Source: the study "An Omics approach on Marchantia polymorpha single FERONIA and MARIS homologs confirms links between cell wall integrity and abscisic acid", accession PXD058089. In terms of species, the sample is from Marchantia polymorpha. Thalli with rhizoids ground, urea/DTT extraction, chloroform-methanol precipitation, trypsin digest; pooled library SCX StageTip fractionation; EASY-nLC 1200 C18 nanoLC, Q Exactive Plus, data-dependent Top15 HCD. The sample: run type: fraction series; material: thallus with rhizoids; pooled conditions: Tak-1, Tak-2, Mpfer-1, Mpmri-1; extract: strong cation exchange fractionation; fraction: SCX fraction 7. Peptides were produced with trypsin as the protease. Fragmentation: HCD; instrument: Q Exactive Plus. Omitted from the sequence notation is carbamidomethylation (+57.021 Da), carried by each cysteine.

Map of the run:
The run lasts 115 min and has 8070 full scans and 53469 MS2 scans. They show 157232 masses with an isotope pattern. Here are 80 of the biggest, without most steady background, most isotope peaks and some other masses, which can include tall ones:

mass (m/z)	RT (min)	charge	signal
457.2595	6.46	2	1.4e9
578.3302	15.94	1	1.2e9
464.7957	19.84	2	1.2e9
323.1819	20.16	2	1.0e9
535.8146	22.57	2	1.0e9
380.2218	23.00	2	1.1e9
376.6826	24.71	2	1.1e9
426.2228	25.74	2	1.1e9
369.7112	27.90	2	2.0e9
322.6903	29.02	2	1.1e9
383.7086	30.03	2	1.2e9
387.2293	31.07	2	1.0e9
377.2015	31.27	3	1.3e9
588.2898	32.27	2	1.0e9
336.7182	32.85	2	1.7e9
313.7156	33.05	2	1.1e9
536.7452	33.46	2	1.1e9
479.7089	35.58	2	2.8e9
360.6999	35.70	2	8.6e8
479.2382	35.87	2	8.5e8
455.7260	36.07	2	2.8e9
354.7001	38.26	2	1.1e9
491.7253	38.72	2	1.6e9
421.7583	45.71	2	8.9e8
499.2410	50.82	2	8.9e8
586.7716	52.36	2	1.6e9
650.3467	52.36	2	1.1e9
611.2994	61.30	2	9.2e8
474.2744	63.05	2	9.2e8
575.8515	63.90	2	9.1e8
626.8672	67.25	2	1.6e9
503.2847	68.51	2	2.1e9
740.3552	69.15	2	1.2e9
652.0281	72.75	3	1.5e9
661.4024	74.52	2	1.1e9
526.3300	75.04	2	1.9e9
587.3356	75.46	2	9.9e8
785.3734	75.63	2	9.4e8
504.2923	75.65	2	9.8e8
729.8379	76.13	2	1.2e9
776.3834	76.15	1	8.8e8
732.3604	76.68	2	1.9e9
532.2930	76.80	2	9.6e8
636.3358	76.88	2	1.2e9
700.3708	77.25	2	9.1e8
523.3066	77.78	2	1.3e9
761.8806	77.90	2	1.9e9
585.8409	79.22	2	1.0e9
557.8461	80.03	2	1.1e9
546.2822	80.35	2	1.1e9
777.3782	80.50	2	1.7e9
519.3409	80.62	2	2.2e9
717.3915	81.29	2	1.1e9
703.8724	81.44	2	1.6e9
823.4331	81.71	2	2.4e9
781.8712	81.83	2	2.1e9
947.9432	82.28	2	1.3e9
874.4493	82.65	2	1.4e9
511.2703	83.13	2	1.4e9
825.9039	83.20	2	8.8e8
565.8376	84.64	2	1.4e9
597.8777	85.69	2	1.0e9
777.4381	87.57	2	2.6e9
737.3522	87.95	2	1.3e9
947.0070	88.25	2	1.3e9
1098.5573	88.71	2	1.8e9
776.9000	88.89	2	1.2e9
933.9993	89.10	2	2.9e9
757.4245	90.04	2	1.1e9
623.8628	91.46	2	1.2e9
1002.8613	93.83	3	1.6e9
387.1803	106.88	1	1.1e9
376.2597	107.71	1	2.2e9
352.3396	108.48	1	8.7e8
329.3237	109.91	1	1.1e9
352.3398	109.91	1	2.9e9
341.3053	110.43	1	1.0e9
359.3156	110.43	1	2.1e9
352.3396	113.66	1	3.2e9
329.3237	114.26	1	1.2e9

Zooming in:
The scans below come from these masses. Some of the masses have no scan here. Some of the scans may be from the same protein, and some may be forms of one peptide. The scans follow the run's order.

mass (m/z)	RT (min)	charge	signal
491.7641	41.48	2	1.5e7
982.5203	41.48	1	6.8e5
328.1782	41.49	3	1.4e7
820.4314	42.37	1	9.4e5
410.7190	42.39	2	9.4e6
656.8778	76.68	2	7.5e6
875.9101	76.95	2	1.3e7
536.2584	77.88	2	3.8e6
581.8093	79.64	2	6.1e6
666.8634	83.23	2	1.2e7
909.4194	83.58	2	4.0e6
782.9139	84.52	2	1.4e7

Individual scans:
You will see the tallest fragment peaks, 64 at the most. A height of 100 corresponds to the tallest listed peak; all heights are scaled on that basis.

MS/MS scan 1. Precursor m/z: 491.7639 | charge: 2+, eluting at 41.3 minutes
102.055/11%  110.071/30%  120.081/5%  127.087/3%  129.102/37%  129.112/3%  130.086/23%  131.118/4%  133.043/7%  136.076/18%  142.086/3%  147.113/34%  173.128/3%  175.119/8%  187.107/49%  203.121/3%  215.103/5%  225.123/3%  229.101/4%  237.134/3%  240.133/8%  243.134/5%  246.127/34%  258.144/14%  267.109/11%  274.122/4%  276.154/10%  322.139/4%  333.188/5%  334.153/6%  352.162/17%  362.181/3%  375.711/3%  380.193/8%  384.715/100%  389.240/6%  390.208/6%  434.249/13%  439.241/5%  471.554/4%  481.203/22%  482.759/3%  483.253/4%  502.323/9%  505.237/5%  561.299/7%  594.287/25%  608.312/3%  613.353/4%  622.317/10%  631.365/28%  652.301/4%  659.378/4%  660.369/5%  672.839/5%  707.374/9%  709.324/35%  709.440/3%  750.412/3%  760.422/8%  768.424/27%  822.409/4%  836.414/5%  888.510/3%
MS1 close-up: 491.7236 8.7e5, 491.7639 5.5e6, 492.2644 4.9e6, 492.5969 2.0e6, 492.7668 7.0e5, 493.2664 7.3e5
Peptide: DVHELLEK [99%]
From: V-type proton ATPase subunit (AXG93_1762s1020, A0A176WB61)
Peak annotations:
| m/z | ion |
|---|---|
| 102.055 | imm(E) |
| 110.071 | imm(H) |
| 129.102 | y1-18 |
| 130.086 | y1-17 |
| 147.113 | y1 |
| 187.107 | a2 |
| 215.103 | b2 |
| 225.123 | internal EL-18 |
| 237.134 | internal VH |
| 243.134 | internal EL |
| 258.144 | y2-18 |
| 267.109 | internal HE |
| 276.154 | y2 |
| 334.153 | b3-18 |
| 352.162 | b3 |
| 362.181 | internal HEL-18 |
| 375.711 | y6-18^2+ |
| 380.193 | internal HEL |
| 384.715 | y6^2+ |
| 389.240 | y3 |
| 434.249 | y7^2+ |
| 481.203 | b4 |
| 482.759 | parent-18^2+ |
| 483.253 | parent-17^2+ |
| 502.323 | y4 |
| 594.287 | b5 |
| 613.353 | y5-18 |
| 631.365 | y5 |
| 707.374 | b6 |
| 750.412 | y6-18 |
| 768.424 | y6 |
| 836.414 | b7 |

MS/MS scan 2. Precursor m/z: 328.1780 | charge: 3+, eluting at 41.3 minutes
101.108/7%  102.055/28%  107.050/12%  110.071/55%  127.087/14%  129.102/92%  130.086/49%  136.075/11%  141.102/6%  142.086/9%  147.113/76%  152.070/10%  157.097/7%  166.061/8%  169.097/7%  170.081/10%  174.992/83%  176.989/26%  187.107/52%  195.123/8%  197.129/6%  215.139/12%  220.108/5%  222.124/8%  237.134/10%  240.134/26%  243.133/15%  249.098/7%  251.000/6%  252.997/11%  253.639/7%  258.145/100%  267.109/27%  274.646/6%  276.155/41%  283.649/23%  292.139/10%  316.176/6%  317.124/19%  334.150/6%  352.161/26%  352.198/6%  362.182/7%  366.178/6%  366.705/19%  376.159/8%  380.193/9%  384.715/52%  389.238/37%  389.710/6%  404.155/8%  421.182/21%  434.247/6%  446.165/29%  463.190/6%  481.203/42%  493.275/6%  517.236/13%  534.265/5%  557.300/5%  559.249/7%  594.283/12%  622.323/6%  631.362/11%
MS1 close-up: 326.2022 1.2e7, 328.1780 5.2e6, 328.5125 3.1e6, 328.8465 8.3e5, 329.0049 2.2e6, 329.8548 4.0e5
The same neutral mass as scan 1, at another charge and at about the same time. The peaks in common include scan 1's b4, b5, y1, y2, y3, y5, y6^2+ and y7^2+.
Peptide: DVHELLEK [99%]
From: V-type proton ATPase subunit (AXG93_1762s1020, A0A176WB61)
Peak annotations:
| m/z | ion |
|---|---|
| 101.108 | imm(K) |
| 102.055 | imm(E) |
| 110.071 | imm(H) |
| 129.102 | y1-18 |
| 130.086 | y1-17 |
| 147.113 | y1 |
| 187.107 | a2 |
| 195.123 | y3^2+ |
| 215.139 | internal EL-28 |
| 237.134 | internal VH |
| 243.133 | internal EL |
| 249.098 | internal HE-18 |
| 258.145 | y2-18 |
| 267.109 | internal HE |
| 276.155 | y2 |
| 334.150 | b3-18 |
| 352.161 | b3 |
| 362.182 | internal HEL-18 |
| 366.178 | internal VHE |
| 380.193 | internal HEL |
| 384.715 | y6^2+ |
| 389.238 | y3 |
| 434.247 | y7^2+ |
| 463.190 | b4-18 |
| 481.203 | b4 |
| 493.275 | internal HELL |
| 594.283 | b5 |
| 631.362 | y5 |

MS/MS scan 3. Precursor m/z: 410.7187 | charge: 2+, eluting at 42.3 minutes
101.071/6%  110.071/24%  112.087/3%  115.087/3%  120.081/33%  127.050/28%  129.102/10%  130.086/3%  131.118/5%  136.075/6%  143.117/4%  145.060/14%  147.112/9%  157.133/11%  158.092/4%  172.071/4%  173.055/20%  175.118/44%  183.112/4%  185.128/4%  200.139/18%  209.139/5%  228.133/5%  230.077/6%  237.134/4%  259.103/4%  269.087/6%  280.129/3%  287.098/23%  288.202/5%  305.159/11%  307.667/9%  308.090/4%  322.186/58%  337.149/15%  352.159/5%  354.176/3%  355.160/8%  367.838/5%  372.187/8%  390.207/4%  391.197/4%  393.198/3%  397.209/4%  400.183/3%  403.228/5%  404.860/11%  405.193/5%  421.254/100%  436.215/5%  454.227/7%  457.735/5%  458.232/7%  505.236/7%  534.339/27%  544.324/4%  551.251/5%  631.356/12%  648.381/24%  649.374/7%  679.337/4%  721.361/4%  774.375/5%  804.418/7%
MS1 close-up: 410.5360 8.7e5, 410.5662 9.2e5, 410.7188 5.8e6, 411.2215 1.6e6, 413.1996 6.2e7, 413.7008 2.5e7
Peptide: GDNIVFR [99%]
From: MHD domain-containing protein (AXG93_1962s1760, A0A176WE10)
Peak annotations:
| m/z | ion |
|---|---|
| 112.087 | imm(R-17) |
| 120.081 | imm(F) |
| 145.060 | a2 |
| 158.092 | y1-17 |
| 173.055 | b2 |
| 175.118 | y1 |
| 200.139 | internal NI-28 |
| 228.133 | internal NI |
| 230.077 | internal DN |
| 259.103 | a3 |
| 269.087 | b3-18 |
| 287.098 | b3 |
| 305.159 | y2-17 |
| 322.186 | y2 |
| 372.187 | a4 |
| 400.183 | b4 |
| 421.254 | y3 |
| 534.339 | y4 |
| 631.356 | y5-17 |
| 648.381 | y5 |

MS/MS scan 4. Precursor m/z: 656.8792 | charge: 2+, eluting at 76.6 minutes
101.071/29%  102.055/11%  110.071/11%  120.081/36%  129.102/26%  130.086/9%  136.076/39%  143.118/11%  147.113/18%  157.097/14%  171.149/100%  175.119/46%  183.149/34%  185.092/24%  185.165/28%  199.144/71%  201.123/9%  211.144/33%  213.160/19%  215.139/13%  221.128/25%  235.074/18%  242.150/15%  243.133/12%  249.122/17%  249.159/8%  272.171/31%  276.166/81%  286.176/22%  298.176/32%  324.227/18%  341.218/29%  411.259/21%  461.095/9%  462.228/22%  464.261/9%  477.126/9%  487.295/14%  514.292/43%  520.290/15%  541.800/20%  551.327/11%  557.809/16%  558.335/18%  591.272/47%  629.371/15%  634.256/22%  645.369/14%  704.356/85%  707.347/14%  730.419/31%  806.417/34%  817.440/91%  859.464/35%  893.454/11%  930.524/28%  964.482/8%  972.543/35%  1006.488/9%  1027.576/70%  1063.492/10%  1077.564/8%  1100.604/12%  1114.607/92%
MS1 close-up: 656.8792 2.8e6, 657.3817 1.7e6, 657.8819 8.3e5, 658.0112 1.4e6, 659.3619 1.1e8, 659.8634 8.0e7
Peptide: VVSPILLEADTR [99%]
From: Vacuolar protein sorting-associated protein 54 C-terminal domain-containing protein (Mp_5g09490, A0AAF6BGL7)
Peak annotations:
| m/z | ion |
|---|---|
| 102.055 | imm(E) |
| 157.097 | internal SP-28 |
| 171.149 | a2 |
| 175.119 | y1 |
| 183.149 | internal PI-28 |
| 185.092 | internal SP |
| 199.144 | b2 |
| 211.144 | internal PI |
| 215.139 | internal LE-28 |
| 243.133 | internal LE |
| 276.166 | y2 |
| 286.176 | b3 |
| 298.176 | internal SPI |
| 324.227 | internal PIL |
| 411.259 | internal SPIL |
| 462.228 | y4 |
| 514.292 | y9^2+ |
| 557.809 | y10^2+ |
| 591.272 | y5 |
| 704.356 | y6 |
| 817.440 | y7 |
| 930.524 | y8 |
| 1027.576 | y9 |
| 1114.607 | y10 |

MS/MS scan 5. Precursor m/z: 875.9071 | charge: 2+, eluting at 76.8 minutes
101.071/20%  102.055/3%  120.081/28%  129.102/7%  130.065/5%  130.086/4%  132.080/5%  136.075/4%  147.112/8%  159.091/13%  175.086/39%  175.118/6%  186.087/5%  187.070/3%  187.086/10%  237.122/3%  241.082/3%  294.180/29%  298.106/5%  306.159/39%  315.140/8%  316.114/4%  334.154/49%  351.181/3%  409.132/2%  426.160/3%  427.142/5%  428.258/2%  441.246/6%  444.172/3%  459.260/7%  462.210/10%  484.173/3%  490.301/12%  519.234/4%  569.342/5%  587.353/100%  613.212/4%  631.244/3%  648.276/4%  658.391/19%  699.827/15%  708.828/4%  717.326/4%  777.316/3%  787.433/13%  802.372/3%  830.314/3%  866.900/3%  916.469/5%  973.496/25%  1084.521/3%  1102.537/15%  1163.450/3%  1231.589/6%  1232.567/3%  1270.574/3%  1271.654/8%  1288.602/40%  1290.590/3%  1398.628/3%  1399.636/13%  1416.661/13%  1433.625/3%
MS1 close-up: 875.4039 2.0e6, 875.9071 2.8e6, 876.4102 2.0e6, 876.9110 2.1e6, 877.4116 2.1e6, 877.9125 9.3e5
Peptide: FWQGEEGEEAPPVFK isolated at M+1 [99%]
From: MHD domain-containing protein (AXG93_1962s1760, A0A176WE10)
Peak annotations:
| m/z | ion |
|---|---|
| 101.071 | imm(Q) |
| 102.055 | imm(E) |
| 120.081 | imm(F) |
| 129.102 | y1-18 |
| 130.086 | y1-17 |
| 147.112 | y1 |
| 159.091 | imm(W) |
| 186.087 | internal QG |
| 187.070 | internal GE |
| 294.180 | y2 |
| 306.159 | a2 |
| 316.114 | internal GEE |
| 334.154 | b2 |
| 441.246 | internal PPVF |
| 444.172 | internal QGEE |
| 462.210 | b3 |
| 490.301 | y4 |
| 519.234 | b4 |
| 587.353 | y5 |
| 631.244 | b5-17 |
| 648.276 | b5 |
| 658.391 | y6 |
| 699.827 | y13-18^2+ |
| 708.828 | y13^2+ |
| 777.316 | b6 |
| 787.433 | y7 |
| 866.900 | parent-17^2+ |
| 916.469 | y8 |
| 973.496 | y9 |
| 1084.521 | y10-18 |
| 1102.537 | y10 |
| 1163.450 | b10 |
| 1231.589 | y11 |
| 1288.602 | y12 |
| 1399.636 | y13-17 |
| 1416.661 | y13 |

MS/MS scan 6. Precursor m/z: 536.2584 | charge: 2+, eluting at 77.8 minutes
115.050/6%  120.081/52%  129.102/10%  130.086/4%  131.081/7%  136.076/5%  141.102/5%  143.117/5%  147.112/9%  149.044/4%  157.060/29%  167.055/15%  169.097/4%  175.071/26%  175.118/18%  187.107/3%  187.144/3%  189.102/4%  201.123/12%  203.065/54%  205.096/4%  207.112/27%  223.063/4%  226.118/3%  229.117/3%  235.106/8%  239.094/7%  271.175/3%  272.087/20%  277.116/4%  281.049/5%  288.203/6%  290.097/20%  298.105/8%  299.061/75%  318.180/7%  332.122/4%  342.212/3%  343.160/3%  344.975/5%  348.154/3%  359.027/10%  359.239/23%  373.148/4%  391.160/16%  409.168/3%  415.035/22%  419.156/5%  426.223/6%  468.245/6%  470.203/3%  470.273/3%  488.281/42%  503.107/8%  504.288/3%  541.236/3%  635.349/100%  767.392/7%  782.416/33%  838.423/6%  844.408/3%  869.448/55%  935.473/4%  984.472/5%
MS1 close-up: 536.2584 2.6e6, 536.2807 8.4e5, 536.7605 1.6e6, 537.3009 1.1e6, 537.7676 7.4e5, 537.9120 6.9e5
Peptide: SDSFFEALR [99%]
From: Vacuolar protein sorting-associated protein 54 C-terminal domain-containing protein (Mp_5g09490, A0AAF6BGL7)
Peak annotations:
| m/z | ion |
|---|---|
| 120.081 | imm(F) |
| 175.071 | a2 |
| 175.118 | y1 |
| 203.065 | b2 |
| 207.112 | internal SF-28 |
| 235.106 | internal SF |
| 271.175 | y2-17 |
| 272.087 | b3-18 |
| 277.116 | internal FE |
| 288.203 | y2 |
| 290.097 | b3 |
| 318.180 | y5^2+ |
| 342.212 | y3-17 |
| 348.154 | internal FEA |
| 359.239 | y3 |
| 419.156 | b4-18 |
| 426.223 | y7-18^2+ |
| 470.273 | y4-18 |
| 488.281 | y4 |
| 635.349 | y5 |
| 782.416 | y6 |
| 869.448 | y7 |
| 984.472 | y8 |

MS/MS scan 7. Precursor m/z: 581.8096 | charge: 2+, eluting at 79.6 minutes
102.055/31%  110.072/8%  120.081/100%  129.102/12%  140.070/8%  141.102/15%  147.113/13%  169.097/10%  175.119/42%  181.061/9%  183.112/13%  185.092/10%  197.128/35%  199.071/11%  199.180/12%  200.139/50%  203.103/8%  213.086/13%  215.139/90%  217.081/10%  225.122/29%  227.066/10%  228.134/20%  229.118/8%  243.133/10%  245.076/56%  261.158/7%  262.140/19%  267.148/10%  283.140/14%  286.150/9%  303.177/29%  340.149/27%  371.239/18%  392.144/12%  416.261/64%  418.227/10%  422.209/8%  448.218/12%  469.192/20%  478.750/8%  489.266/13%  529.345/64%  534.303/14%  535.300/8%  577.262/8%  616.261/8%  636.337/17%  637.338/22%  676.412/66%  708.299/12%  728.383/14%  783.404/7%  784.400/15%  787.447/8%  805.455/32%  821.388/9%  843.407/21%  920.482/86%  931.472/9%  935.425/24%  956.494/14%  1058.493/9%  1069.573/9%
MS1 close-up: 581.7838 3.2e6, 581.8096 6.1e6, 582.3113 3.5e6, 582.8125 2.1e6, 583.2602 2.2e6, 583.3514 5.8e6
Peptide: ELDEFLLQR [99%]
From: Vacuolar protein sorting-associated protein 54 C-terminal domain-containing protein (Mp_5g09490, A0AAF6BGL7)
Peak annotations:
| m/z | ion |
|---|---|
| 102.055 | a1 |
| 120.081 | imm(F) |
| 175.119 | y1 |
| 215.139 | a2 |
| 217.081 | internal DE-28 |
| 225.122 | b2-18 |
| 227.066 | internal DE-18 |
| 229.118 | internal LD |
| 243.133 | b2 |
| 245.076 | internal DE |
| 261.158 | internal FL |
| 286.150 | y2-17 |
| 303.177 | y2 |
| 340.149 | b3-18 |
| 392.144 | internal DEF |
| 416.261 | y3 |
| 469.192 | b4-18 |
| 529.345 | y4 |
| 616.261 | b5-18 |
| 676.412 | y5 |
| 787.447 | y6-18 |
| 805.455 | y6 |
| 920.482 | y7 |
Likely co-fragmented peptide: ETFFFAGVDK, charge 2, m/z 580.79; its peaks: y1 147.113, y2 262.140, y4 418.227, y5 489.266, y6 636.337, y7 783.404

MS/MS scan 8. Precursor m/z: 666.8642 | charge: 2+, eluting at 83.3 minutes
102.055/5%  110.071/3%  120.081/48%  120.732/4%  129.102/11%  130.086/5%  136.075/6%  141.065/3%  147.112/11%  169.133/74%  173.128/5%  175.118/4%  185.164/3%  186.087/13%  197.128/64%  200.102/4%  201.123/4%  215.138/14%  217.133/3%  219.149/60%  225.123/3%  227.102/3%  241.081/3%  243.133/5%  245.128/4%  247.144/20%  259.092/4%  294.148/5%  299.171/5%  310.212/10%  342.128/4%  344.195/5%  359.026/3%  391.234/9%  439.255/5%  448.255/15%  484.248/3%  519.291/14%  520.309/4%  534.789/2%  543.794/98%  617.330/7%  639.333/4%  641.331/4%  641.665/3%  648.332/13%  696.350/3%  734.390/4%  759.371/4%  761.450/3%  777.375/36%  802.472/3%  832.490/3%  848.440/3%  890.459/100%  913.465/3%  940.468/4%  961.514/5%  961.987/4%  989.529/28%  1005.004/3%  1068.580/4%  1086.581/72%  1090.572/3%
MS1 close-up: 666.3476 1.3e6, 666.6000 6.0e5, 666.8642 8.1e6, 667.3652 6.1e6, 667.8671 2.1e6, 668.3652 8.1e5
Peptide: VFPVIEEAGPFK [99%]
From: MHD domain-containing protein (AXG93_1962s1760, A0A176WE10)
Peak annotations:
| m/z | ion |
|---|---|
| 102.055 | imm(E) |
| 120.081 | imm(F) |
| 129.102 | y1-18 |
| 130.086 | y1-17 |
| 147.112 | y1 |
| 169.133 | internal PV-28 |
| 197.128 | internal PV |
| 215.138 | internal IE-28 |
| 217.133 | internal FP-28 |
| 219.149 | a2 |
| 225.123 | internal IE-18 |
| 241.081 | internal EE-18 |
| 243.133 | internal IE |
| 245.128 | internal FP |
| 247.144 | b2 |
| 259.092 | internal EE |
| 310.212 | internal PVI |
| 344.195 | b3 |
| 391.234 | y3 |
| 439.255 | internal PVIE |
| 448.255 | y4 |
| 519.291 | y5 |
| 534.789 | y10-18^2+ |
| 543.794 | y10^2+ |
| 617.330 | y11^2+ |
| 639.333 | internal PVIEEA |
| 648.332 | y6 |
| 759.371 | y7-18 |
| 777.375 | y7 |
| 890.459 | y8 |
| 989.529 | y9 |
| 1086.581 | y10 |

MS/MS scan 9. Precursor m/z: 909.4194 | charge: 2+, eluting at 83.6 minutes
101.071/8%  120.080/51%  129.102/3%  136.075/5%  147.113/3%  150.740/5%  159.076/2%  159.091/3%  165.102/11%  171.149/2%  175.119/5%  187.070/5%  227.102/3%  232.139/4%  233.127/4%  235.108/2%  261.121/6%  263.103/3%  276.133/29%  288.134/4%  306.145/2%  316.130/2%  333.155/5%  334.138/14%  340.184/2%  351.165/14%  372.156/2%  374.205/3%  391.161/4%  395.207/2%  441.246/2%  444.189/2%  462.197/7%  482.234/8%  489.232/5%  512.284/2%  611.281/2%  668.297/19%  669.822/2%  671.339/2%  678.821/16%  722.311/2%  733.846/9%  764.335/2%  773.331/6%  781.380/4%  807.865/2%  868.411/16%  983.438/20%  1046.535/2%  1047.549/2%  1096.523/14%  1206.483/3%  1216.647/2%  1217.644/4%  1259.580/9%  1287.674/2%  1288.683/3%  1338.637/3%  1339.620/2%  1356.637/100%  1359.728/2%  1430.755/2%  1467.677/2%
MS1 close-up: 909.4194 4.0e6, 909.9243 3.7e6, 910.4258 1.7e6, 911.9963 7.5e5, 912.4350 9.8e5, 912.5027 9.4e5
Peptide: ADFQPYLDSIGESYGR [99%]
From: Vacuolar protein sorting-associated protein 54 C-terminal domain-containing protein (Mp_5g09490, A0AAF6BGL7)
Peak annotations:
| m/z | ion |
|---|---|
| 101.071 | imm(Q) |
| 120.080 | imm(F) |
| 136.075 | imm(Y) |
| 159.076 | a2 |
| 175.119 | y1 |
| 187.070 | b2 |
| 232.139 | y2 |
| 233.127 | internal PY-28 |
| 235.108 | internal DF-28 |
| 261.121 | internal PY |
| 263.103 | internal DF |
| 276.133 | internal FQ |
| 306.145 | a3 |
| 316.130 | b3-18 |
| 334.138 | b3 |
| 374.205 | internal PYL |
| 391.161 | internal DFQ |
| 395.207 | y3 |
| 444.189 | b4-18 |
| 462.197 | b4 |
| 482.234 | y4 |
| 489.232 | internal PYLD |
| 611.281 | y5 |
| 668.297 | y6 |
| 669.822 | y12-18^2+ |
| 678.821 | y12^2+ |
| 722.311 | b6 |
| 733.846 | y13-18^2+ |
| 781.380 | y7 |
| 807.865 | y14-17^2+ |
| 868.411 | y8 |
| 983.438 | y9 |
| 1096.523 | y10 |
| 1259.580 | y11 |
| 1338.637 | y12-18 |
| 1339.620 | y12-17 |
| 1356.637 | y12 |
| 1467.677 | y13-17 |

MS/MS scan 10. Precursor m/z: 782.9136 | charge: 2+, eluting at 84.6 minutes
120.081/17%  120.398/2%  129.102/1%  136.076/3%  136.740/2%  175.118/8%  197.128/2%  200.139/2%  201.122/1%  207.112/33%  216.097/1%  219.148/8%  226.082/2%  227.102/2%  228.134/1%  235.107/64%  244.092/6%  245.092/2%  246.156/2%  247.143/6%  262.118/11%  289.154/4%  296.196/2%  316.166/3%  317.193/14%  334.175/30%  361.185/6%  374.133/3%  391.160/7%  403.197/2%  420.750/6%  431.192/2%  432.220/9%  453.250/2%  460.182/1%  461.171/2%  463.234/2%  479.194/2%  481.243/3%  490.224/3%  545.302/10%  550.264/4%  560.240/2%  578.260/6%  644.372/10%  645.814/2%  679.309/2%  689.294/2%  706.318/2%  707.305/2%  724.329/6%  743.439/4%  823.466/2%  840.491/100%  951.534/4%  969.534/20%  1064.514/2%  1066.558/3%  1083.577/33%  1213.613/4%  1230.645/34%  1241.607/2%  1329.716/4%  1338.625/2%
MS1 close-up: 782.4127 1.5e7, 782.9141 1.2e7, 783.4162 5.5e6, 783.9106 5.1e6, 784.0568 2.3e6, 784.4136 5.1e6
Peptide: SFVFNEPVVIDAAR isolated at M+1 [99%]
From: MHD domain-containing protein (AXG93_1962s1760, A0A176WE10)
Peak annotations:
| m/z | ion |
|---|---|
| 120.081 | imm(F) |
| 175.118 | y1 |
| 197.128 | internal PV |
| 207.112 | a2 |
| 216.097 | internal NE-28 |
| 219.148 | internal FV-28 |
| 226.082 | internal NE-18 |
| 227.102 | internal EP |
| 235.107 | b2 |
| 244.092 | internal NE |
| 246.156 | y2 |
| 247.143 | internal FV |
| 262.118 | internal FN |
| 296.196 | internal PVV |
| 316.166 | b3-18 |
| 317.193 | y3 |
| 334.175 | b3 |
| 361.185 | internal VFN |
| 391.160 | internal FNE |
| 420.750 | y8^2+ |
| 432.220 | y4 |
| 453.250 | a4 |
| 463.234 | b4-18 |
| 481.243 | b4 |
| 545.302 | y5 |
| 578.260 | b5-17 |
| 644.372 | y6 |
| 706.318 | b6-18 |
| 707.305 | b6-17 |
| 724.329 | b6 |
| 743.439 | y7 |
| 823.466 | y8-17 |
| 840.491 | y8 |
| 969.534 | y9 |
| 1066.558 | y10-17 |
| 1083.577 | y10 |
| 1213.613 | y11-17 |
| 1230.645 | y11 |
| 1329.716 | y12 |

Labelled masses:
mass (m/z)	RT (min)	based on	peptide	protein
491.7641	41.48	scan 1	DVHELLEK	V-type proton ATPase subunit (A0A176WB61)
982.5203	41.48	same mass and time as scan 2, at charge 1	DVHELLEK	V-type proton ATPase subunit (A0A176WB61)
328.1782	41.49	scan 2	DVHELLEK	V-type proton ATPase subunit (A0A176WB61)
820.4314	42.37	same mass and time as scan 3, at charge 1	GDNIVFR	MHD domain-containing protein (A0A176WE10)
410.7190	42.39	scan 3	GDNIVFR	MHD domain-containing protein (A0A176WE10)
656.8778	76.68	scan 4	VVSPILLEADTR	Vacuolar protein sorting-associated protein 54 C-terminal domain-containing protein (A0AAF6BGL7)
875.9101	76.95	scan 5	FWQGEEGEEAPPVFK isolated at M+1	MHD domain-containing protein (A0A176WE10)
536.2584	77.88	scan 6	SDSFFEALR	Vacuolar protein sorting-associated protein 54 C-terminal domain-containing protein (A0AAF6BGL7)
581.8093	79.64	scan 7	ELDEFLLQR	Vacuolar protein sorting-associated protein 54 C-terminal domain-containing protein (A0AAF6BGL7)
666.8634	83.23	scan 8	VFPVIEEAGPFK	MHD domain-containing protein (A0A176WE10)
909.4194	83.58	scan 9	ADFQPYLDSIGESYGR	Vacuolar protein sorting-associated protein 54 C-terminal domain-containing protein (A0AAF6BGL7)
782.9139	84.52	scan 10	SFVFNEPVVIDAAR isolated at M+1	MHD domain-containing protein (A0A176WE10)

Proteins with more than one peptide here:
- Scans 3, 5, 8 and 10: 4 peptides of MHD domain-containing protein (AXG93_1962s1760, A0A176WE10). These scans cover residues 12-18, 38-52, 134-147 and 299-310 of its 507 residues.
- Scans 4, 6, 7 and 9: 4 peptides of Vacuolar protein sorting-associated protein 54 C-terminal domain-containing protein (Mp_5g09490, A0AAF6BGL7). These scans cover residues 118-133, 232-240, 1053-1064 and 1125-1133 of its 1140 residues.